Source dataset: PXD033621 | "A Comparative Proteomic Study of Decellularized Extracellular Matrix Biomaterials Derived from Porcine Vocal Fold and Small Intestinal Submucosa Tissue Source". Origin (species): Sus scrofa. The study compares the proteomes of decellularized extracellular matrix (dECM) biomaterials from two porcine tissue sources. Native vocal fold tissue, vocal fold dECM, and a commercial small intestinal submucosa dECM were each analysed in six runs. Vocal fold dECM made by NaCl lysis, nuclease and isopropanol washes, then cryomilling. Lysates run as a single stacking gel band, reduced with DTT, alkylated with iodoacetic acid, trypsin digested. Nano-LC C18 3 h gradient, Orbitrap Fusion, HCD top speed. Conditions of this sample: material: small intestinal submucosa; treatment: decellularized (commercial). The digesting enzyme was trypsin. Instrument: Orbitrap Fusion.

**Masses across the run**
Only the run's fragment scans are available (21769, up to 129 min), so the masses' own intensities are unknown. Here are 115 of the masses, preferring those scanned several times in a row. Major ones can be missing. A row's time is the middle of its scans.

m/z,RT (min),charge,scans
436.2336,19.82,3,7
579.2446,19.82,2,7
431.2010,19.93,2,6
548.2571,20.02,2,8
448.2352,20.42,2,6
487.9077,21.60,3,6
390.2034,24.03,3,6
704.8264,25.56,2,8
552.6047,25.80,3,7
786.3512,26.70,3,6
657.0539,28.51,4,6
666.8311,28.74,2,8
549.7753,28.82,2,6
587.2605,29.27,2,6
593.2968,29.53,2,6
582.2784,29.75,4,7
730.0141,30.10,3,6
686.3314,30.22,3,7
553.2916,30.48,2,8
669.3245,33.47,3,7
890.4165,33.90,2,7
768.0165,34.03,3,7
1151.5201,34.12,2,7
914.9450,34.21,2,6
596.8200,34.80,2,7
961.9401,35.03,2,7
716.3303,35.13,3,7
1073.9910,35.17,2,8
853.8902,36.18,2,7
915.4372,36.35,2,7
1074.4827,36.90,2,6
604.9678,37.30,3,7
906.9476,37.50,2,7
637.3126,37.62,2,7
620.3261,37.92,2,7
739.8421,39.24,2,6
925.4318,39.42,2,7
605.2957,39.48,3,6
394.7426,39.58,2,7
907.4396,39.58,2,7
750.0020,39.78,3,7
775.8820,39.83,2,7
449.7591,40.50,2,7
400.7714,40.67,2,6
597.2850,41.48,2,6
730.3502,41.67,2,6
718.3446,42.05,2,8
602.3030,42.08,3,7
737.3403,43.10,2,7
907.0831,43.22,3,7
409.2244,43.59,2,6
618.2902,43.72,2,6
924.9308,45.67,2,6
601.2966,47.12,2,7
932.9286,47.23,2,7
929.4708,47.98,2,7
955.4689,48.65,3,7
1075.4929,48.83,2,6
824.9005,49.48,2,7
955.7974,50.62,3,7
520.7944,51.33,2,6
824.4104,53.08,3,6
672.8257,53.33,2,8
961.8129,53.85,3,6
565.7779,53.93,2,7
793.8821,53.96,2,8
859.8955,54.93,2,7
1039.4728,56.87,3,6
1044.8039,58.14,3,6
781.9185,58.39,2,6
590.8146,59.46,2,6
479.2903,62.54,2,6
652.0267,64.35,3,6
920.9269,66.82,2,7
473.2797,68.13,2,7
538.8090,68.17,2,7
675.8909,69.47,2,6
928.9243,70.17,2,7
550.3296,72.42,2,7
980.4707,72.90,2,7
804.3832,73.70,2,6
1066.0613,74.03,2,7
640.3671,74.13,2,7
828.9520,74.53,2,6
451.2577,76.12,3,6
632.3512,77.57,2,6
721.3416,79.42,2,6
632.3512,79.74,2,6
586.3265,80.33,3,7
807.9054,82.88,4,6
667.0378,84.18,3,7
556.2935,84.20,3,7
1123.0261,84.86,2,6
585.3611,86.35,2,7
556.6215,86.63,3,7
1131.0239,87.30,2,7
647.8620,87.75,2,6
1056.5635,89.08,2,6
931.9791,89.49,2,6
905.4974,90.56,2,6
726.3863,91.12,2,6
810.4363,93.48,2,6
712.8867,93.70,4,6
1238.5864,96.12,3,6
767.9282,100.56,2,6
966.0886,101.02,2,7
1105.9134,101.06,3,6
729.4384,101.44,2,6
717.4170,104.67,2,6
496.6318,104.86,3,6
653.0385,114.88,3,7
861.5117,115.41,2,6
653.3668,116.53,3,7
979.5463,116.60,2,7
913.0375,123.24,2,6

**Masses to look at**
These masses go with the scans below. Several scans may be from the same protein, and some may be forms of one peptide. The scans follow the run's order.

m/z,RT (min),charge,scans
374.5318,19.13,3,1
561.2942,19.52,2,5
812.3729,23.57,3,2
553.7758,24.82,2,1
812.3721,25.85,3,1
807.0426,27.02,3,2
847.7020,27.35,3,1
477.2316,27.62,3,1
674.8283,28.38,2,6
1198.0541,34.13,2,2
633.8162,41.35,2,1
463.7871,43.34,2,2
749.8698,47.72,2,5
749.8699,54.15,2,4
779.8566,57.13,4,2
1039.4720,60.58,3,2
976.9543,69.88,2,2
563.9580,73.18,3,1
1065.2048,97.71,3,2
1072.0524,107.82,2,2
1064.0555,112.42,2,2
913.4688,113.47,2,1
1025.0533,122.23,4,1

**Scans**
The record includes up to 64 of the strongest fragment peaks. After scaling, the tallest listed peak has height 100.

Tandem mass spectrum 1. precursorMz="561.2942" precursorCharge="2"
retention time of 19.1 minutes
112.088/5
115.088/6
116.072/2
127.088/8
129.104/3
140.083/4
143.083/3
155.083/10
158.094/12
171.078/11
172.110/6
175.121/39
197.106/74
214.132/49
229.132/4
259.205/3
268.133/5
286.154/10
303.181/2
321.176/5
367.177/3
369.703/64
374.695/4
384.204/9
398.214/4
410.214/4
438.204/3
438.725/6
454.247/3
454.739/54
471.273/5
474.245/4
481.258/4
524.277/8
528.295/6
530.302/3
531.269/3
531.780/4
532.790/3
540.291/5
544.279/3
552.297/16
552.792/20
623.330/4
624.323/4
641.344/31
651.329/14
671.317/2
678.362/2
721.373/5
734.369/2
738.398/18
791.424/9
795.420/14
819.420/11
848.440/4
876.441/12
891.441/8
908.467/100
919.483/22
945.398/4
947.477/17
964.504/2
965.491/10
What each peak is:
- 175.121: y1
- 303.181: y3
- 471.273: y5
- 528.295: y6
- 641.344: y7
- 321.176: y7²⁺
- 738.398: y8
- 369.703: y8²⁺
- 795.420: y9
- 398.214: y9²⁺
- 908.467: y10
- 454.739: y10²⁺
- 532.790: y11²⁺
- 214.132: b2
- 384.204: b4
- 481.258: b5
- 651.329: b7
- 374.695: b8²⁺
- 819.420: b9
- 410.214: b9²⁺
- 876.441: b10
- 438.725: b10²⁺
- 947.477: b11
- 474.245: b11²⁺
- 158.094: y1-NH3
- 229.132: y2-NH3
- 286.154: y3-NH3
- 454.247: y5-NH3
- 624.323: y7-NH3
- 721.373: y8-NH3
- 891.441: y10-NH3
- 524.277: y11-NH3²⁺
- 197.106: b2-NH3
- 367.177: b4-NH3
- 623.330: a7
- 791.424: a9
- 919.483: a11
- 552.297: precursor-H2O²⁺
- 552.792: precursor-NH3²⁺
- 127.088: internal GP-CO
- 143.083: internal P[Oxidation]G-CO
- 155.083: internal GP
- 171.078: internal P[Oxidation]G
- 268.133: internal P[Oxidation]GP
- 438.204: internal P[Oxidation]GPP[Oxidation]G
- 112.088: imm. R-NH3
Best hit: GRP[Oxidation]GPP[Oxidation]GPAGAR (75%)
From: Collagen type I alpha 1 chain (COL1A1, A0A8D1NJM6), if the peptide is right

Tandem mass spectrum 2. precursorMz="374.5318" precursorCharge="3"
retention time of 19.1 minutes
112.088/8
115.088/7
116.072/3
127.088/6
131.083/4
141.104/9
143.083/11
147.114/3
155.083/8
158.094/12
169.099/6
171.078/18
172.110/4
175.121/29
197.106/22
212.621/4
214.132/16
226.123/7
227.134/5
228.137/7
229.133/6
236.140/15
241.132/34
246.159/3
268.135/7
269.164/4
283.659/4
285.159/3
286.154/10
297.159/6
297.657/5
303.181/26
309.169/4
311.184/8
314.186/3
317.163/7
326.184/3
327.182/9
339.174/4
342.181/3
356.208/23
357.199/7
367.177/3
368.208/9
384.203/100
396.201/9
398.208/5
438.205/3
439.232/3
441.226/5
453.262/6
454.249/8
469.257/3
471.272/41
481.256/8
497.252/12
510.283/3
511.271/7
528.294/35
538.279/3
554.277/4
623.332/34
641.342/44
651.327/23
What each peak is:
- 175.121: y1
- 246.159: y2
- 303.181: y3
- 471.272: y5
- 236.140: y5²⁺
- 528.294: y6
- 641.342: y7
- 214.132: b2
- 327.182: b3
- 384.203: b4
- 481.256: b5
- 241.132: b5²⁺
- 297.657: b6²⁺
- 651.327: b7
- 158.094: y1-NH3
- 229.133: y2-NH3
- 286.154: y3-NH3
- 356.208: y4-H2O
- 454.249: y5-NH3
- 511.271: y6-NH3
- 197.106: b2-NH3
- 309.169: b3-H2O
- 367.177: b4-NH3
- 317.163: b7-H2O²⁺
- 453.262: a5
- 623.332: a7
- 127.088: internal GP-CO
- 141.104: internal PA-CO
- 143.083: internal P[Oxidation]G-CO
- 155.083: internal GP
- 169.099: internal PA
- 171.078: internal P[Oxidation]G
- 226.123: internal GPA
- 297.159: internal PAGA
- 438.205: internal P[Oxidation]GPP[Oxidation]G
- 112.088: imm. R-NH3
Best hit: GRP[Oxidation]GPP[Oxidation]GPAGAR (75%)
From: Collagen type I alpha 1 chain (COL1A1, A0A8D1NJM6), if the peptide is right

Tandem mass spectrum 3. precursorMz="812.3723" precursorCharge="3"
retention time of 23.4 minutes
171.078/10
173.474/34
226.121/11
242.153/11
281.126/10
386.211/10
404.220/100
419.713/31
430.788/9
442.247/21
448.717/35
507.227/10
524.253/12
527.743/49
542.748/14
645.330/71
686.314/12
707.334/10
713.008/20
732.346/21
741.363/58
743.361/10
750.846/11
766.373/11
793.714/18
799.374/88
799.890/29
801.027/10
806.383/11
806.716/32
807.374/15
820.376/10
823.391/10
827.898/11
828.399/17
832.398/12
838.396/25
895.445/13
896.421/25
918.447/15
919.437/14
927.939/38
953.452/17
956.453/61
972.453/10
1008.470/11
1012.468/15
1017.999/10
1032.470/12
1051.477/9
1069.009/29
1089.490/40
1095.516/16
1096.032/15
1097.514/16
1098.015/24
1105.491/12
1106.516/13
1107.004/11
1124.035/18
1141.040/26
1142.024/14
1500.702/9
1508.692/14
What each peak is:
- 404.220: y4
- 645.330: y7
- 1032.470: y11
- 1089.490: y12
- 1500.702: y16
- 750.846: y16²⁺
- 799.374: y17²⁺
- 827.898: y18²⁺
- 927.939: y20²⁺
- 956.453: y21²⁺
- 1069.009: y23²⁺
- 1097.514: y24²⁺
- 1141.040: y25²⁺
- 524.253: b6
- 838.396: b10
- 1105.491: b13
- 386.211: y4-H2O
- 919.437: y20-NH3²⁺
- 281.126: b4-H2O
- 507.227: b6-NH3
- 820.376: b10-H2O
- 972.453: b22-NH3²⁺
- 806.383: precursor-H2O³⁺
- 806.716: precursor-NH3³⁺
- 171.078: internal GP[Oxidation]
- 226.121: internal PQ
- 242.153: internal P[Oxidation]K
- 828.399: y18²⁺ isotope
- 1098.015: y24²⁺ isotope
Best hit: GPSGPQGP[Oxidation]SGPP[Oxidation]GP[Oxidation]KGNSGEP[Oxidation]GAP[Oxidation]GSK (65%)
From: Collagen type I alpha 1 chain (COL1A1, A0A8D1NJM6), if the peptide is right

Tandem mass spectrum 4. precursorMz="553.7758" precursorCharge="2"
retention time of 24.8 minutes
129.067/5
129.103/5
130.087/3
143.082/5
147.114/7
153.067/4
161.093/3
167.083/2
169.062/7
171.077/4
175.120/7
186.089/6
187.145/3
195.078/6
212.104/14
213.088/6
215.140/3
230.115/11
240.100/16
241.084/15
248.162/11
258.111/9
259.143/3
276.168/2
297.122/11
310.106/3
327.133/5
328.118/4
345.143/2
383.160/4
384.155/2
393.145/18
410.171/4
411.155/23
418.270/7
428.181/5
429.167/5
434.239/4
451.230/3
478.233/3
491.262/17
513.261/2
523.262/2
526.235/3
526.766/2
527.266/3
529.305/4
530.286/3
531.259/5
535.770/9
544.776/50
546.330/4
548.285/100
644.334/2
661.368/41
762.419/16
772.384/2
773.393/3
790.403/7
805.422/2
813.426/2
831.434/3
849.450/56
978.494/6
What each peak is:
- 175.120: y1
- 276.168: y2
- 434.239: y4
- 491.262: y5
- 548.285: y6
- 661.368: y7
- 762.419: y8
- 849.450: y9
- 978.494: y10
- 258.111: b2
- 345.143: b3
- 259.143: y2-NH3
- 531.259: y6-NH3
- 831.434: y9-H2O
- 240.100: b2-H2O
- 241.084: b2-NH3
- 327.133: b3-H2O
- 328.118: b3-NH3
- 428.181: b4-H2O
- 429.167: b4-NH3
- 230.115: a2
- 544.776: precursor-H2O²⁺
- 187.145: internal TL-CO
- 215.140: internal TL
Best hit: QESTLGGGTTR (99%)
From: Collagen alpha-1(XIV) chain (A0A480NIR7)

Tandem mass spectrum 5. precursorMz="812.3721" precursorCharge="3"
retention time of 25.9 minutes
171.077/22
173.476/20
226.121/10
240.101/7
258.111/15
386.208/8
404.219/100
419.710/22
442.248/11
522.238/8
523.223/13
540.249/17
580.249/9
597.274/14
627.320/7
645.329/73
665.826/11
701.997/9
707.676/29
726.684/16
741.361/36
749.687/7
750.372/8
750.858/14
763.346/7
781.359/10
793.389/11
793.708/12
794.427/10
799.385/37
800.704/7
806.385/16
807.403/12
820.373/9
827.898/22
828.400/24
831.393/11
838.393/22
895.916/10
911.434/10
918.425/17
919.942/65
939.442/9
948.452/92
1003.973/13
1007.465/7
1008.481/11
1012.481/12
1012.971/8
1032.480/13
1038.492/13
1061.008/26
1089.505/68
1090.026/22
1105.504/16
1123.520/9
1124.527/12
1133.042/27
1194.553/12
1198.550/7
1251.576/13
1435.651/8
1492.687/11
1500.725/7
What each peak is:
- 404.219: y4
- 645.329: y7
- 831.393: y9
- 918.425: y10
- 1032.480: y11
- 1089.505: y12
- 665.826: y14²⁺
- 1500.725: y16
- 750.858: y16²⁺
- 799.385: y17²⁺
- 827.898: y18²⁺
- 919.942: y20²⁺
- 948.452: y21²⁺
- 1012.481: y22²⁺
- 1061.008: y23²⁺
- 726.684: y24³⁺
- 1133.042: y25²⁺
- 171.077: b2
- 258.111: b3
- 540.249: b6
- 597.274: b7
- 781.359: b9
- 1105.504: b13
- 895.916: b20²⁺
- 386.208: y4-H2O
- 627.320: y7-H2O
- 911.434: y20-NH3²⁺
- 939.442: y21-H2O²⁺
- 1003.973: y22-NH3²⁺
- 1124.527: y25-NH3²⁺
- 240.101: b3-H2O
- 522.238: b6-H2O
- 523.223: b6-NH3
- 580.249: b7-NH3
- 763.346: b9-H2O
- 820.373: b10-H2O
- 1007.465: b23-H2O²⁺
- 806.385: precursor-H2O³⁺
- 226.121: internal PQ
- 828.400: y18²⁺ isotope
Best hit: GP[Oxidation]SGPQGPSGPP[Oxidation]GP[Oxidation]KGNSGEP[Oxidation]GAP[Oxidation]GSK (75%)
From: Collagen type I alpha 1 chain (COL1A1, A0A8D1NJM6), if the peptide is right

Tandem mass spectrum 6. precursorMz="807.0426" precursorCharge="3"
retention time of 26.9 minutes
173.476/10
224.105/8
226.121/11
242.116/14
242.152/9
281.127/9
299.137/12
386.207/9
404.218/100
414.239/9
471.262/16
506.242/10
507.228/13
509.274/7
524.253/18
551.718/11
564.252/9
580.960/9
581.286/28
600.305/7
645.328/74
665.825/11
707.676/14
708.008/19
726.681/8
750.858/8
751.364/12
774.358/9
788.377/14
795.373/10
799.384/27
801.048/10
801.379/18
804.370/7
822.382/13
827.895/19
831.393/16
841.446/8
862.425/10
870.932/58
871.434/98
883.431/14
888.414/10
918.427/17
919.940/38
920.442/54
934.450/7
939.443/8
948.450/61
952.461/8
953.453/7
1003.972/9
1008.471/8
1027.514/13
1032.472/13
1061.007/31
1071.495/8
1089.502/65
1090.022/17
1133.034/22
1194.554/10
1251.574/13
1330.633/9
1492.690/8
What each peak is:
- 404.218: y4
- 645.328: y7
- 831.393: y9
- 918.427: y10
- 750.858: y16²⁺
- 799.384: y17²⁺
- 827.895: y18²⁺
- 919.940: y20²⁺
- 948.450: y21²⁺
- 1061.007: y23²⁺
- 726.681: y24³⁺
- 1133.034: y25²⁺
- 242.116: b3
- 299.137: b4
- 524.253: b6
- 822.382: b10
- 1089.502: b13
- 665.825: b15²⁺
- 751.364: b17²⁺
- 1008.471: b23²⁺
- 386.207: y4-H2O
- 939.443: y21-H2O²⁺
- 1003.972: y22-NH3²⁺
- 224.105: b3-H2O
- 281.127: b4-H2O
- 506.242: b6-H2O
- 507.228: b6-NH3
- 564.252: b7-NH3
- 804.370: b10-H2O
- 1071.495: b13-H2O
- 801.048: precursor-H2O³⁺
- 801.379: precursor-NH3³⁺
- 226.121: internal PQ
- 242.152: internal P[Oxidation]K
- 509.274: internal PP[Oxidation]GP[Oxidation]K
- 920.442: y20²⁺ isotope
Best hit: GPSGPQGPSGPP[Oxidation]GP[Oxidation]KGNSGEP[Oxidation]GAP[Oxidation]GSK (70%)
From: Collagen type I alpha 1 chain (COL1A1, A0A8D1NJM6), if the peptide is right

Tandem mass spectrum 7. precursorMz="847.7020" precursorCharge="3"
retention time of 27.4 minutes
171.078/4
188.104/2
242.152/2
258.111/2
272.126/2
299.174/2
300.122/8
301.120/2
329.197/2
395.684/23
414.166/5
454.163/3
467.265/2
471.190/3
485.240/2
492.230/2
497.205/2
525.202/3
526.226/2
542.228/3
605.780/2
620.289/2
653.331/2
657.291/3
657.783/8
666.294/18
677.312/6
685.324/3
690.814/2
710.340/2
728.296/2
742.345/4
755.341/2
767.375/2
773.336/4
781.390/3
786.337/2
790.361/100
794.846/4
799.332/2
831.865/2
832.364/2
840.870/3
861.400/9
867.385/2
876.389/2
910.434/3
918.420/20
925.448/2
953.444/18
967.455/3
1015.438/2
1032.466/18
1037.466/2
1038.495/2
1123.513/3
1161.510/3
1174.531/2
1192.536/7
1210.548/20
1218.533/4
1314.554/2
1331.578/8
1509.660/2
What each peak is:
- 492.230: y4
- 620.289: y5
- 677.312: y6
- 790.361: y7
- 395.684: y7²⁺
- 861.400: y8
- 918.420: y9
- 1032.466: y10
- 1161.510: y11
- 1218.533: y12
- 1331.578: y13
- 666.294: y13²⁺
- 794.846: y16²⁺
- 301.120: b4
- 414.166: b5
- 542.228: b7
- 767.375: b9
- 953.444: b11
- 1123.513: b13
- 1210.548: b14
- 605.780: b14²⁺
- 690.814: b16²⁺
- 1509.660: b17
- 755.341: b17²⁺
- 840.870: b19²⁺
- 876.389: b20²⁺
- 773.336: y7-NH3
- 1015.438: y10-NH3
- 1314.554: y13-NH3
- 657.291: y13-H2O²⁺
- 657.783: y13-NH3²⁺
- 786.337: y16-NH3²⁺
- 1192.536: b14-H2O
- 831.865: b19-H2O²⁺
- 832.364: b19-NH3²⁺
- 867.385: b20-H2O²⁺
- 925.448: a11
- 171.078: internal GP[Oxidation]
- 258.111: internal P[Oxidation]GS
- 300.122: internal GEP[Oxidation]
- 467.265: internal P[Oxidation]AGPK
- 471.190: internal P[Oxidation]GENG
Best hit: GDAGP[Oxidation]AGPKGEP[Oxidation]GSP[Oxidation]GENGAP[Oxidation]GQM[Oxidation]GP[Oxidation]R (70%)
From: Collagen type I alpha 1 chain (COL1A1, A0A8D1NJM6), if the peptide is right

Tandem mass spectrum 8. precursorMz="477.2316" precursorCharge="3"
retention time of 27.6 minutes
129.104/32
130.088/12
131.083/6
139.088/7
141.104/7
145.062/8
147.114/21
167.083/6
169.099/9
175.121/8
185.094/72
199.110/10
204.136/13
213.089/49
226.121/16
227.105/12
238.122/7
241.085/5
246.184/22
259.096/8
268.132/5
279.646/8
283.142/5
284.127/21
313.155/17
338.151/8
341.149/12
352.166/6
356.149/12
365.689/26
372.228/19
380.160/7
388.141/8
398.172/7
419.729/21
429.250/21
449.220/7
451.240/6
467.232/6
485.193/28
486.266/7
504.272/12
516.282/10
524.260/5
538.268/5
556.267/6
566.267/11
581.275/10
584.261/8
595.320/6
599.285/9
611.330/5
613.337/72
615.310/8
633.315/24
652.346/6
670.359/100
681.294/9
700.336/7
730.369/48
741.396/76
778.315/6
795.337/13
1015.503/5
What each peak is:
- 147.114: y1
- 246.184: y2
- 504.272: y4
- 633.315: y5
- 730.369: y6
- 365.689: y6²⁺
- 1015.503: y9
- 599.285: b6
- 700.336: b7
- 129.104: y1-H2O
- 130.088: y1-NH3
- 486.266: y4-H2O
- 615.310: y5-H2O
- 398.172: b4-NH3
- 581.275: b6-H2O
- 145.062: a2
- 356.149: internal PEE
- 388.141: internal EEE
- 485.193: internal PEEE
- 584.261: internal PEEEV
Best hit: DGNKPSTPEEEVK (99%)
From: Collagen alpha-1(XIV) chain (A0A480NIR7)

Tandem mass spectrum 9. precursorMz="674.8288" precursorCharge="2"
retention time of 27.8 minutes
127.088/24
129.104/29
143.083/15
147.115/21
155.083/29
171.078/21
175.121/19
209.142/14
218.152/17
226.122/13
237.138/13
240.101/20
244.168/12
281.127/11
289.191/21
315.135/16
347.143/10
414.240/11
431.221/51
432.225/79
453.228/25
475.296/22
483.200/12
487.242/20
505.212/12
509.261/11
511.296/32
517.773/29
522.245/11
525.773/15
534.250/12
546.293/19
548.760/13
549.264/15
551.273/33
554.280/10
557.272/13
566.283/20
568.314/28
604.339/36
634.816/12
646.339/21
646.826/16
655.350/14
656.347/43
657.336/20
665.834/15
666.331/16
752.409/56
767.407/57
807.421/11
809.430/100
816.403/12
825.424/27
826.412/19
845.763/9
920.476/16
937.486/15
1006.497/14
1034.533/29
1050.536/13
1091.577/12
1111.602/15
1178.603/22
What each peak is:
- 147.115: y1
- 244.168: y2
- 414.240: y4
- 511.296: y5
- 568.314: y6
- 655.350: y7
- 752.409: y8
- 809.430: y9
- 937.486: y10
- 1034.533: y11
- 517.773: y11²⁺
- 1091.577: y12
- 546.293: y12²⁺
- 1178.603: y13
- 171.078: b2
- 315.135: b4
- 129.104: y1-H2O
- 509.261: y11-NH3²⁺
- 240.101: b3-H2O
- 522.245: b6-H2O
- 143.083: a2
- 665.834: precursor-H2O²⁺
- 666.331: precursor-NH3²⁺
Best hit: GP[Oxidation]SGPQGPSGPP[Oxidation]GPK (70%)
From: Collagen type I alpha 1 chain (COL1A1, A0A8D1NJM6), if the peptide is right

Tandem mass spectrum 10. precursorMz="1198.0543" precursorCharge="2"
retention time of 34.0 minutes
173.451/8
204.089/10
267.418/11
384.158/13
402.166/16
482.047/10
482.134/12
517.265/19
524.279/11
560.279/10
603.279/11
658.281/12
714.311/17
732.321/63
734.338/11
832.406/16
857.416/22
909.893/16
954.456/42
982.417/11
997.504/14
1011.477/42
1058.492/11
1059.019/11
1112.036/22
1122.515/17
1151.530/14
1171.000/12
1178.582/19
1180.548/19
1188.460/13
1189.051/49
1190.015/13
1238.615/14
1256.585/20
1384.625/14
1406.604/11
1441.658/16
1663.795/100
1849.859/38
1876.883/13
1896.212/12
What each peak is: none
Best hit: no reliable match

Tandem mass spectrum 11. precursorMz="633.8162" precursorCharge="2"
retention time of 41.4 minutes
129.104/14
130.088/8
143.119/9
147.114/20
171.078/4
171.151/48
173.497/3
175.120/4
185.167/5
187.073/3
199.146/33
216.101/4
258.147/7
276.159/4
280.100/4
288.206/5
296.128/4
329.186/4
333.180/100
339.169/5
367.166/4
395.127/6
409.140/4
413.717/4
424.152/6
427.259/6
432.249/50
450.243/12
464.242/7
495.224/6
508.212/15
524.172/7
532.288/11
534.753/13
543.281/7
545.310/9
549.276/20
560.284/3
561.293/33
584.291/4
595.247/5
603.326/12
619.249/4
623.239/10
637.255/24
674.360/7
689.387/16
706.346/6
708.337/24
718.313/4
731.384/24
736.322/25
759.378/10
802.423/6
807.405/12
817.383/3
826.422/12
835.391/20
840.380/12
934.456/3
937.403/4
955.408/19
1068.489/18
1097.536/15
What each peak is:
- 147.114: y1
- 276.159: y2
- 333.180: y3
- 432.249: y4
- 561.293: y5
- 689.387: y6
- 840.380: y7
- 955.408: y8
- 1068.489: y9
- 534.753: y9²⁺
- 584.291: y10²⁺
- 199.146: b2
- 427.259: b4
- 706.346: b6
- 835.391: b7
- 934.456: b8
- 129.104: y1-H2O
- 130.088: y1-NH3
- 258.147: y2-H2O
- 543.281: y5-H2O
- 937.403: y8-H2O
- 817.383: b7-H2O
- 171.151: a2
- 807.405: a7
- 187.073: internal GE
- 280.100: internal C[Trioxidation]K
- 395.127: internal DC[Trioxidation]K
- 409.140: internal C[Trioxidation]KE
- 508.212: internal IDC[Trioxidation]K
- 524.172: internal DC[Trioxidation]KE
Best hit: VVIDC[Trioxidation]KEVGEK (90%)
From: Collagen alpha-1(XIV) chain (A0A480NIR7)

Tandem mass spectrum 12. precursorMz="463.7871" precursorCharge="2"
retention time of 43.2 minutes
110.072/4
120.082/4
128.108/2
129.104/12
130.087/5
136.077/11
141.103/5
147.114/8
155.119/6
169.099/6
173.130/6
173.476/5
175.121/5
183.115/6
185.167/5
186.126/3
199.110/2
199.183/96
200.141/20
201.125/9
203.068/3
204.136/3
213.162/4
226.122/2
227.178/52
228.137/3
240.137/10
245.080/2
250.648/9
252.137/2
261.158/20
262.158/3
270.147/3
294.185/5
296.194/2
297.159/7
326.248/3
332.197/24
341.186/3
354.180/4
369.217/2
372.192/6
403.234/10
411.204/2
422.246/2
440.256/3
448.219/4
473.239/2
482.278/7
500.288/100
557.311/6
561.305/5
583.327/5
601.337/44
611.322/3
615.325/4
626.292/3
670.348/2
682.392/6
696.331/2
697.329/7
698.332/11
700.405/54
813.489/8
What each peak is:
- 147.114: y1
- 204.136: y2
- 261.158: y3
- 332.197: y4
- 403.234: y5
- 500.288: y6
- 250.648: y6²⁺
- 601.337: y7
- 700.405: y8
- 813.489: y9
- 227.178: b2
- 326.248: b3
- 129.104: y1-H2O
- 130.087: y1-NH3
- 186.126: y2-H2O
- 583.327: y7-H2O
- 682.392: y8-H2O
- 199.183: a2
- 141.103: internal PA-CO
- 169.099: internal PA
- 173.130: internal VT-CO
- 183.115: internal VT-H2O
- 185.167: internal LV-CO
- 199.110: internal TP
- 201.125: internal VT
- 213.162: internal LV
- 240.137: internal PAA
- 252.137: internal TPA-H2O
- 270.147: internal TPA
- 297.159: internal PAAG
- 341.186: internal TPAA
- 354.180: internal PAAGG
- 369.217: internal VTPA
Best hit: LLVTPAAGGK (99%)
From: Collagen alpha-1(XIV) chain (A0A480NIR7)

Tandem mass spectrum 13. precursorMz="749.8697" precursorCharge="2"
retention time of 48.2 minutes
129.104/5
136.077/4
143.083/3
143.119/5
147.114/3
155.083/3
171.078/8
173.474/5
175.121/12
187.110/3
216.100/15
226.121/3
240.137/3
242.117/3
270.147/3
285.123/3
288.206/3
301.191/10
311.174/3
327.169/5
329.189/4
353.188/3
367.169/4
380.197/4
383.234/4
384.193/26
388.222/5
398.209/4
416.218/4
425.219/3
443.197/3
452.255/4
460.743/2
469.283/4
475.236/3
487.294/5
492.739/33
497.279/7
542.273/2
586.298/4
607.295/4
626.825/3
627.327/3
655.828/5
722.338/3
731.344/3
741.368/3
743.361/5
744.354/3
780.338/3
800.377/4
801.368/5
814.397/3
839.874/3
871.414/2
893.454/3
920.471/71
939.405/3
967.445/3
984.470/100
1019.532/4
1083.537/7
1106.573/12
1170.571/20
What each peak is:
- 175.121: y1
- 586.298: y6
- 814.397: y8
- 871.414: y9
- 984.470: y10
- 492.739: y10²⁺
- 1083.537: y11
- 542.273: y11²⁺
- 1170.571: y12
- 216.100: b3
- 329.189: b4
- 416.218: b5
- 967.445: y10-NH3
- 311.174: b4-H2O
- 398.209: b5-H2O
- 497.279: b6-H2O
- 301.191: a4
- 388.222: a5
- 741.368: precursor-NH3²⁺
- 143.083: internal P[Oxidation]G-CO
- 155.083: internal GP
- 171.078: internal P[Oxidation]G
- 187.110: internal SV
- 242.117: internal SGP
- 270.147: internal VP[Oxidation]G
Best hit: SAGISVP[Oxidation]GPMGP[Oxidation]SGPR (30%); SAGISVP[Oxidation]GPMGPSGP[Oxidation]R (30%); SAGISVP[Oxidation]GPM[Oxidation]GPSGPR (10%)
Same sequence; the site is what is uncertain.
From: Collagen type I alpha 1 chain (COL1A1, A0A8D1NJM6), if the peptide is right

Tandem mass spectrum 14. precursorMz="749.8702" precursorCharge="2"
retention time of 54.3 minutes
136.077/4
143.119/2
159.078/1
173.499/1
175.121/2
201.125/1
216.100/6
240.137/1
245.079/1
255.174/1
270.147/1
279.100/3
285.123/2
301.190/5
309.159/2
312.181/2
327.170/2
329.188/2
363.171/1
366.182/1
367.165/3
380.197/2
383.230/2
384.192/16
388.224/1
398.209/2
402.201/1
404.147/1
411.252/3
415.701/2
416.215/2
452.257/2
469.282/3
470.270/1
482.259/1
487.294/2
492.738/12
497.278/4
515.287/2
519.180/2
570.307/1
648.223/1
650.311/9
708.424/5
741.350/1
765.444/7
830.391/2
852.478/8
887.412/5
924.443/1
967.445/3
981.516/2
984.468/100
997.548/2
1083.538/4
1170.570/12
What each peak is:
- 175.121: y1
- 570.307: y6
- 830.391: y8
- 415.701: y8²⁺
- 887.412: y9
- 984.468: y10
- 492.738: y10²⁺
- 1083.538: y11
- 1170.570: y12
- 159.078: b2
- 216.100: b3
- 329.188: b4
- 416.215: b5
- 515.287: b6
- 967.445: y10-NH3
- 398.209: b5-H2O
- 497.278: b6-H2O
- 301.190: a4
- 388.224: a5
- 487.294: a6
- 201.125: internal IS
Best hit: SAGISVPGP[Oxidation]M[Oxidation]GPSGPR (65%)
From: Collagen type I alpha 1 chain (COL1A1, A0A8D1NJM6), if the peptide is right

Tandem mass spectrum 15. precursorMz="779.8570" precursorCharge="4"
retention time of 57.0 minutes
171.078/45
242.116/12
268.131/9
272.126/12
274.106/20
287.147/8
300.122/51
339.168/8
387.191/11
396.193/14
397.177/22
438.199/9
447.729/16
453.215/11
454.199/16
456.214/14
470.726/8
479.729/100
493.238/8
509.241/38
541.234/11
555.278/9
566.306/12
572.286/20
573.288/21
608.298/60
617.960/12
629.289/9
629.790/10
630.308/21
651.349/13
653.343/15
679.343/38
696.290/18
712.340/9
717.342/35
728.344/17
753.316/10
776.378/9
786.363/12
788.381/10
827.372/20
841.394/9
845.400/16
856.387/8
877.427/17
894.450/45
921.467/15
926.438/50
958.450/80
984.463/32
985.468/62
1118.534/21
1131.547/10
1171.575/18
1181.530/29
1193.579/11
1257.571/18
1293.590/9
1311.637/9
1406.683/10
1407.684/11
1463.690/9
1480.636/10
What each peak is:
- 573.288: y5
- 287.147: y5²⁺
- 630.308: y6
- 717.342: y7
- 788.381: y8
- 845.400: y9
- 958.450: y10
- 479.729: y10²⁺
- 1257.571: y13
- 629.289: y13²⁺
- 827.372: y17²⁺
- 679.343: b8
- 1131.547: b13
- 1406.683: b15
- 1463.690: b16
- 566.306: y6-CH4SO
- 653.343: y7-CH4SO
- 894.450: y10-CH4SO
- 447.729: y10-CH4SO²⁺
- 470.726: y10-H2O²⁺
- 651.349: a8
- 242.116: internal P[Oxidation]GA
- 268.131: internal GP[Oxidation]P
- 300.122: internal P[Oxidation]GE
- 339.168: internal P[Oxidation]PGA
- 396.193: internal PGP[Oxidation]Q
- 397.177: internal PP[Oxidation]GE
- 438.199: internal P[Oxidation]GP[Oxidation]PG
- 453.215: internal PGP[Oxidation]QG
- 509.241: internal P[Oxidation]GP[Oxidation]PGA
- 541.234: internal P[Oxidation]GEP[Oxidation]GA
- 629.790: y13²⁺ isotope
- 1407.684: b15 isotope
Best hit: GLP[Oxidation]GP[Oxidation]PGAPGP[Oxidation]QGFQGPP[Oxidation]GEP[Oxidation]GEP[Oxidation]GASGPM[Oxidation]GPR (10%); GLP[Oxidation]GPP[Oxidation]GAPGP[Oxidation]QGFQGP[Oxidation]PGEP[Oxidation]GEP[Oxidation]GASGPM[Oxidation]GPR (10%); GLP[Oxidation]GP[Oxidation]PGAP[Oxidation]GPQGFQGP[Oxidation]PGEP[Oxidation]GEP[Oxidation]GASGPM[Oxidation]GPR (10%)
Same sequence; the site is what is uncertain.
From: Collagen type I alpha 1 chain (COL1A1, A0A8D1NJM6), if the peptide is right

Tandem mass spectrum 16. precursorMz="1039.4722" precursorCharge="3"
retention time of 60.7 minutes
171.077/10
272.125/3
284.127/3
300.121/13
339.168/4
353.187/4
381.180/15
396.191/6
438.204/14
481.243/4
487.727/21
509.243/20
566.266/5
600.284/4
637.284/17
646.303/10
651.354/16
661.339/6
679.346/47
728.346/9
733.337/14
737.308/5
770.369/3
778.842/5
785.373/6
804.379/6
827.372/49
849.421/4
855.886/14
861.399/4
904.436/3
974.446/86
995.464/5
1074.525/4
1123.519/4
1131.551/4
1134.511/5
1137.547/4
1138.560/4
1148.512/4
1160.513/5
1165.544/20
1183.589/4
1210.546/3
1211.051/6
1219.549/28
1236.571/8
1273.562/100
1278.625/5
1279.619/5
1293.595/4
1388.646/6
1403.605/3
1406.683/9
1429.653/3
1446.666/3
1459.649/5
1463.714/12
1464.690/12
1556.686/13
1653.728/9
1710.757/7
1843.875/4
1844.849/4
What each peak is:
- 646.303: y6
- 733.337: y7
- 804.379: y8
- 861.399: y9
- 974.446: y10
- 487.727: y10²⁺
- 1160.513: y12
- 1273.562: y13
- 637.284: y13²⁺
- 1556.686: y16
- 778.842: y16²⁺
- 1653.728: y17
- 827.372: y17²⁺
- 1710.757: y18
- 855.886: y18²⁺
- 1134.511: y23²⁺
- 1219.549: y25²⁺
- 1388.646: y29²⁺
- 679.346: b8
- 849.421: b10
- 1074.525: b12
- 1131.551: b13
- 1278.625: b14
- 1406.683: b15
- 1463.714: b16
- 1843.875: b20
- 1210.546: y25-H2O²⁺
- 1211.051: y25-NH3²⁺
- 661.339: b8-H2O
- 1446.666: b16-NH3
- 651.354: a8
- 171.077: internal P[Oxidation]G
- 284.127: internal PGE
- 300.121: internal GEP[Oxidation]
- 339.168: internal PP[Oxidation]GA
- 381.180: internal P[Oxidation]GPP[Oxidation]
- 396.191: internal P[Oxidation]GPQ
- 438.204: internal P[Oxidation]GPP[Oxidation]G
- 509.243: internal P[Oxidation]GPP[Oxidation]GA
- 600.284: internal P[Oxidation]GPQGF
- 1279.619: b14 isotope
Best hit: GLP[Oxidation]GPP[Oxidation]GAP[Oxidation]GPQGFQGPPGEP[Oxidation]GEP[Oxidation]GASGP[Oxidation]M[Oxidation]GPR (35%)
From: Collagen type I alpha 1 chain (COL1A1, A0A8D1NJM6), if the peptide is right

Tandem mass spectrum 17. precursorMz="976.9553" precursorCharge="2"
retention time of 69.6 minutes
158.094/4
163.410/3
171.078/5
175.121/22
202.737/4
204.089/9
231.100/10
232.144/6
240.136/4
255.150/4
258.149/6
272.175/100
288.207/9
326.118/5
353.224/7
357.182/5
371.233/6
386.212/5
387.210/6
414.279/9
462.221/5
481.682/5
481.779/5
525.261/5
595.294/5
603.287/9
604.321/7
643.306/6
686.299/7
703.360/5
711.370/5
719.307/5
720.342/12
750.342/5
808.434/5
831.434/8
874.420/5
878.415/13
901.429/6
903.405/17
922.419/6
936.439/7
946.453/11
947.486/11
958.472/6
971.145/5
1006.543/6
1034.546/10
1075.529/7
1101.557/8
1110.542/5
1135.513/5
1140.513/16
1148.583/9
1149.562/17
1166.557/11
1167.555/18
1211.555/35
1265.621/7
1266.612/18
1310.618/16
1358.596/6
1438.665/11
What each peak is:
- 175.121: y1
- 272.175: y2
- 387.210: y3
- 603.287: y5
- 750.342: y6
- 878.415: y7
- 1140.513: y9
- 1211.555: y10
- 1310.618: y11
- 1438.665: y12
- 357.182: b4
- 643.306: b7
- 1075.529: b11
- 158.094: y1-NH3
- 255.150: y2-NH3
Best hit: IGADGTQVAM[Dioxidation]VQFTDDPR (85%)
From: Collagen alpha-1(XIV) chain (A0A480NIR7)

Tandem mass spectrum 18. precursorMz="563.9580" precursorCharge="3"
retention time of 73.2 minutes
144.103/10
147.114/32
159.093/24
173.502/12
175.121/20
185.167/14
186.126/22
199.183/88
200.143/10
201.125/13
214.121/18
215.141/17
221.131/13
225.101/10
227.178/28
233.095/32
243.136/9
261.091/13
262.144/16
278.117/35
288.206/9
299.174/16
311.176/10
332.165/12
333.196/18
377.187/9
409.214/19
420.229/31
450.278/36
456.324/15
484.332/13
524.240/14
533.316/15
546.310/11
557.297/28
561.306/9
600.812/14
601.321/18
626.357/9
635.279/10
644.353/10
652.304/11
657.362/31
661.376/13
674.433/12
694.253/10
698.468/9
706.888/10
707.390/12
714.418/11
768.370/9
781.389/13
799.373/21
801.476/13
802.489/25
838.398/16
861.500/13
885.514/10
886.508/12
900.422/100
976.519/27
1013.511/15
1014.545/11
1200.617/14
What each peak is:
- 147.114: y1
- 333.196: y2
- 420.229: y3
- 533.316: y4
- 661.376: y5
- 861.500: y7
- 976.519: y8
- 557.297: y9²⁺
- 1200.617: y10
- 600.812: y10²⁺
- 657.362: y11²⁺
- 706.888: y12²⁺
- 278.117: b2
- 377.187: b3
- 644.353: y5-NH3
- 261.091: b2-NH3
- 159.093: imm. W
- 707.390: y12²⁺ isotope
Best hit: YNVLSHDSIQISWK (99%)
From: Collagen alpha-1(XIV) chain (A0A480NIR7)

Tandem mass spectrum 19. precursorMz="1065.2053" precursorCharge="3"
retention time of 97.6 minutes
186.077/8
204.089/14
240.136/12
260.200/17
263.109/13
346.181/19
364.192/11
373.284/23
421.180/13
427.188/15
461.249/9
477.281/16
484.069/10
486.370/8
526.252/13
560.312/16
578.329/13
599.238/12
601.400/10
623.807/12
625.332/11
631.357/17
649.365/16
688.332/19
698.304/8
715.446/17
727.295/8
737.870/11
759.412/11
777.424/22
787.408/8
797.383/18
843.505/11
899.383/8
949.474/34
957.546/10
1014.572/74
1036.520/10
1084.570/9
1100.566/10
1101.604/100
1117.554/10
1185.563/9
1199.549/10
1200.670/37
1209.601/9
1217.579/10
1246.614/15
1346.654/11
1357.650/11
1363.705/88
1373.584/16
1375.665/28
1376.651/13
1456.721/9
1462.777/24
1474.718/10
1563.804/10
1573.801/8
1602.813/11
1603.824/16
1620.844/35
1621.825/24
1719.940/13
What each peak is:
- 260.200: y2
- 373.284: y3
- 486.370: y4
- 601.400: y5
- 715.446: y6
- 843.505: y7
- 957.546: y8
- 1014.572: y9
- 1101.604: y10
- 1200.670: y11
- 1363.705: y12
- 1462.777: y13
- 1563.804: y14
- 1620.844: y15
- 1719.940: y16
- 364.192: b3
- 477.281: b4
- 578.329: b5
- 649.365: b6
- 777.424: b7
- 949.474: b9
- 1117.554: b11
- 1246.614: b12
- 1375.665: b13
- 1474.718: b14
- 1573.801: b15
- 1084.570: y10-NH3
- 1602.813: y15-H2O
- 1603.824: y15-NH3
- 346.181: b3-H2O
- 560.312: b5-H2O
- 631.357: b6-H2O
- 759.412: b7-H2O
- 1357.650: b13-H2O
- 1456.721: b14-H2O
- 263.109: internal VM[Dioxidation]
- 421.180: internal GTVM[Dioxidation]
- 427.188: internal PAEE
- 625.332: internal PAEEVV
Best hit: VTYLTAQGDPAEEVVGTVM[Dioxidation]VSGNQNDLLLK (90%)
From: Collagen alpha-1(XIV) chain (A0A480NIR7)

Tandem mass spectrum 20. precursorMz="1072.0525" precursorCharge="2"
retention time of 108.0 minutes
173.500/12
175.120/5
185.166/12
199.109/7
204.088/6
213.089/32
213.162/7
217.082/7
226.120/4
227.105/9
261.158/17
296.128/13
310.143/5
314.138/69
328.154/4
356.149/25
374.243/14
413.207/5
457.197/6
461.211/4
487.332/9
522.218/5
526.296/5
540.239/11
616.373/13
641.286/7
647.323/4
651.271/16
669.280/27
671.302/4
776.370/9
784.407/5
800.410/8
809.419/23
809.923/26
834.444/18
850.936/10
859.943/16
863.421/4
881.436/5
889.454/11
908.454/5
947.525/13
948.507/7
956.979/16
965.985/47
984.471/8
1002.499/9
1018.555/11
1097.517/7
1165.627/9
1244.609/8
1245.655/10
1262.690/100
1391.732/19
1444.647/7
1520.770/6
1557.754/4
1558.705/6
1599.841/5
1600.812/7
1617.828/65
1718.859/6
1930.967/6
What each peak is:
- 261.158: y2
- 374.243: y3
- 487.332: y4
- 616.373: y5
- 834.444: y6
- 947.525: y7
- 1165.627: y9
- 1262.690: y10
- 1391.732: y11
- 1520.770: y12
- 1617.828: y13
- 809.419: y13²⁺
- 859.943: y14²⁺
- 1930.967: y16
- 965.985: y16²⁺
- 213.162: b2
- 526.296: b5
- 881.436: b8
- 1245.655: y10-NH3
- 1600.812: y13-NH3
- 800.410: y13-H2O²⁺
- 850.936: y14-H2O²⁺
- 908.454: y15-H2O²⁺
- 956.979: y16-H2O²⁺
- 863.421: b8-H2O
- 185.166: a2
- 199.109: internal TP
- 213.089: internal PD
- 217.082: internal DT
- 227.105: internal PE
- 296.128: internal PDT-H2O
- 310.143: internal TPE-H2O
- 314.138: internal PDT
- 328.154: internal TPE
- 356.149: internal PEE
- 457.197: internal TPEE
- 461.211: internal LW[Dioxidation]E
- 647.323: internal PFALW[Dioxidation]
- 669.280: internal PDTPEE
- 776.370: internal PFALW[Dioxidation]E
- 809.923: y13²⁺ isotope
Best hit: VLPDTPEEPFALW[Dioxidation]EILNK (90%)
From: Collagen alpha-1(XIV) chain (A0A480NIR7)

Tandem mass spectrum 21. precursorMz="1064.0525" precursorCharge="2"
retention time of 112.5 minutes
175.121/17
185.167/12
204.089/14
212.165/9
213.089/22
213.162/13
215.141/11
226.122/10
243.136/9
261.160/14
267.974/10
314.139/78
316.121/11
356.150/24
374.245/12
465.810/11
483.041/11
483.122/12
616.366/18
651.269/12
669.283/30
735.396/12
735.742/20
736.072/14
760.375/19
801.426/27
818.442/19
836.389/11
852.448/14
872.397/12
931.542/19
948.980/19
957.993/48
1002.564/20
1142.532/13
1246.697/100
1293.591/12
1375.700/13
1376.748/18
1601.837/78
Relative to scan 20, the neutral mass is about 16.00 Da lighter. Shared peaks include scan 20's b2, y2, y3 and y5. Shifted by that mass, divided by the ion's charge: scan 20's y6 to 818.442, y7 to 931.542, y10 to 1246.697, y13 to 1601.837, y13²⁺ to 801.426.
What each peak is:
- 261.160: y2
- 374.245: y3
- 616.366: y5
- 818.442: y6
- 931.542: y7
- 1002.564: y8
- 1246.697: y10
- 1375.700: y11
- 1601.837: y13
- 801.426: y13²⁺
- 957.993: y16²⁺
- 213.162: b2
- 948.980: y16-H2O²⁺
- 185.167: a2
- 213.089: internal PD
- 215.141: internal EI-CO
- 243.136: internal EI
- 314.139: internal PDT
- 356.150: internal PEE
- 669.283: internal PDTPEE
- 760.375: internal PFALW[Oxidation]E
Best hit: VLPDTPEEPFALW[Oxidation]EILNK (90%)
From: Collagen alpha-1(XIV) chain (A0A480NIR7)

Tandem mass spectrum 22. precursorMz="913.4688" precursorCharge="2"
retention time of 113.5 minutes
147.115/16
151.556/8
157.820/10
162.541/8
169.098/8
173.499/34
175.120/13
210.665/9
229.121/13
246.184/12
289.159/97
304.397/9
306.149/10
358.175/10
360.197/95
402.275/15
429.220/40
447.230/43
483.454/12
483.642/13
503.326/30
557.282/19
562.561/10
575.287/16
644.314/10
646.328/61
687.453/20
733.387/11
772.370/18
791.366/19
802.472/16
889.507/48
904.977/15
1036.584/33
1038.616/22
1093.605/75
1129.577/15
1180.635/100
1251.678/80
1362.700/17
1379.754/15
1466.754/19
What each peak is:
- 147.115: y1
- 246.184: y2
- 402.275: y4
- 503.326: y5
- 687.453: y7
- 802.472: y8
- 889.507: y9
- 1036.584: y10
- 1093.605: y11
- 1180.635: y12
- 1251.678: y13
- 1379.754: y14
- 1466.754: y15
- 289.159: b2
- 360.197: b3
- 447.230: b4
- 575.287: b5
- 646.328: b6
- 1362.700: y14-NH3
- 429.220: b4-H2O
- 557.282: b5-H2O
- 772.370: b8-H2O
- 904.977: precursor-NH3²⁺
- 306.149: internal FAS
- 358.175: internal ASQA
Best hit: [Formyl]-IFASQASGFSDALTGVVK (90%)
From: Collagen alpha-1(XIV) chain (A0A480NIR7)

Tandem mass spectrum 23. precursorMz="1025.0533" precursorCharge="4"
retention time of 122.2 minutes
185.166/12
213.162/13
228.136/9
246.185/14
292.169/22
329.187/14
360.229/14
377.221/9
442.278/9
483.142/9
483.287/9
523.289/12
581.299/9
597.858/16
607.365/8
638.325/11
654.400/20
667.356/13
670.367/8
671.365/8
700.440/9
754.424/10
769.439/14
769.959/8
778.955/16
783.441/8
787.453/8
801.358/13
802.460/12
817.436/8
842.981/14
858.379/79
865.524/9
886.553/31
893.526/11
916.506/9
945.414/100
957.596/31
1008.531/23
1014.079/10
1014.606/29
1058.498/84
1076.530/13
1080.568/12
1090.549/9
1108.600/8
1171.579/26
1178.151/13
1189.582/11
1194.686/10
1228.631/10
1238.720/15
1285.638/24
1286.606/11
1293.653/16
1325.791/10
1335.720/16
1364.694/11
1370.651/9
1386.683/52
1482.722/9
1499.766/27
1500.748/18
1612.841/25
What each peak is:
- 246.185: y2
- 360.229: y3
- 523.289: y4
- 638.325: y5
- 801.358: y6
- 858.379: y7
- 945.414: y8
- 1058.498: y9
- 1171.579: y10
- 1285.638: y11
- 1386.683: y12
- 1499.766: y13
- 1612.841: y14
- 213.162: b2
- 700.440: b6
- 886.553: b8
- 957.596: b9
- 1014.606: b10
- 1325.791: b13
- 1482.722: y13-NH3
- 1194.686: b12-H2O
- 597.858: b12-H2O²⁺
- 654.400: b13-H2O²⁺
- 769.439: b15-H2O²⁺
- 842.981: b16-H2O²⁺
- 1014.079: b20-NH3²⁺
- 1178.151: b23-NH3²⁺
- 185.166: a2
- 228.136: internal NI
- 292.169: internal YK
- 329.187: internal INT
Best hit: IVYKPVSVAGPTLETFVGANINTILITNLLSGM[Dioxidation]DYNVK (40%)
From: Collagen alpha-1(XIV) chain (A0A480NIR7), if the peptide is right

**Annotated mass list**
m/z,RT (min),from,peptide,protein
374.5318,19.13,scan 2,GRP[Oxidation]GPP[Oxidation]GPAGAR (uncertain),"COL1A1, if the peptide is right"
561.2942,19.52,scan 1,GRP[Oxidation]GPP[Oxidation]GPAGAR (uncertain),"COL1A1, if the peptide is right"
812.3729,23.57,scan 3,GPSGPQGP[Oxidation]SGPP[Oxidation]GP[Oxidation]KGNSGEP[Oxidation]GAP[Oxidation]GSK (uncertain),"COL1A1, if the peptide is right"
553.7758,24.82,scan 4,QESTLGGGTTR,Collagen alpha-1(XIV) chain (A0A480NIR7)
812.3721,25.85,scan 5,GP[Oxidation]SGPQGPSGPP[Oxidation]GP[Oxidation]KGNSGEP[Oxidation]GAP[Oxidation]GSK (uncertain),"COL1A1, if the peptide is right"
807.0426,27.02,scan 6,GPSGPQGPSGPP[Oxidation]GP[Oxidation]KGNSGEP[Oxidation]GAP[Oxidation]GSK (uncertain),"COL1A1, if the peptide is right"
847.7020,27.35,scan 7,GDAGP[Oxidation]AGPKGEP[Oxidation]GSP[Oxidation]GENGAP[Oxidation]GQM[Oxidation]GP[Oxidation]R (uncertain),"COL1A1, if the peptide is right"
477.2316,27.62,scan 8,DGNKPSTPEEEVK,Collagen alpha-1(XIV) chain (A0A480NIR7)
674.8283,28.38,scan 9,GP[Oxidation]SGPQGPSGPP[Oxidation]GPK (uncertain),"COL1A1, if the peptide is right"
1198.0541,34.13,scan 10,unassigned,-
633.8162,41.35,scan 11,VVIDC[Trioxidation]KEVGEK,Collagen alpha-1(XIV) chain (A0A480NIR7)
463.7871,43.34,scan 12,LLVTPAAGGK,Collagen alpha-1(XIV) chain (A0A480NIR7)
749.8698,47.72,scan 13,SAGISVP[Oxidation]GPMGP[Oxidation]SGPR (only a guess),"COL1A1, if the peptide is right"
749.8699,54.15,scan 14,SAGISVPGP[Oxidation]M[Oxidation]GPSGPR (uncertain),"COL1A1, if the peptide is right"
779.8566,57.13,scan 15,GLP[Oxidation]GP[Oxidation]PGAPGP[Oxidation]QGFQGPP[Oxidation]GEP[Oxidation]GEP[Oxidation]GASGPM[Oxidation]GPR (only a guess),"COL1A1, if the peptide is right"
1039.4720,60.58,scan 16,GLP[Oxidation]GPP[Oxidation]GAP[Oxidation]GPQGFQGPPGEP[Oxidation]GEP[Oxidation]GASGP[Oxidation]M[Oxidation]GPR (only a guess),"COL1A1, if the peptide is right"
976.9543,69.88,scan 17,IGADGTQVAM[Dioxidation]VQFTDDPR,Collagen alpha-1(XIV) chain (A0A480NIR7)
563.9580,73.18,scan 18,YNVLSHDSIQISWK,Collagen alpha-1(XIV) chain (A0A480NIR7)
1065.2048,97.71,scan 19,VTYLTAQGDPAEEVVGTVM[Dioxidation]VSGNQNDLLLK,Collagen alpha-1(XIV) chain (A0A480NIR7)
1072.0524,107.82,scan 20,VLPDTPEEPFALW[Dioxidation]EILNK,Collagen alpha-1(XIV) chain (A0A480NIR7)
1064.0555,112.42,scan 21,VLPDTPEEPFALW[Oxidation]EILNK,Collagen alpha-1(XIV) chain (A0A480NIR7)
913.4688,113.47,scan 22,[Formyl]-IFASQASGFSDALTGVVK,Collagen alpha-1(XIV) chain (A0A480NIR7)
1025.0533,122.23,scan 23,IVYKPVSVAGPTLETFVGANINTILITNLLSGM[Dioxidation]DYNVK (only a guess),"Collagen alpha-1(XIV) chain (A0A480NIR7), if the peptide is right"

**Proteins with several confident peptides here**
- Scans 4, 8, 11, 12, 17, 18, 19, 20, 21 and 22: 9 peptides of Collagen alpha-1(XIV) chain (A0A480NIR7). These scans cover residues 38-51, 62-71, 136-148, 767-796, 899-916, 961-971, 1065-1082, 1294-1311 and 1371-1381 of its 1796 residues. Scan 23 may belong here too.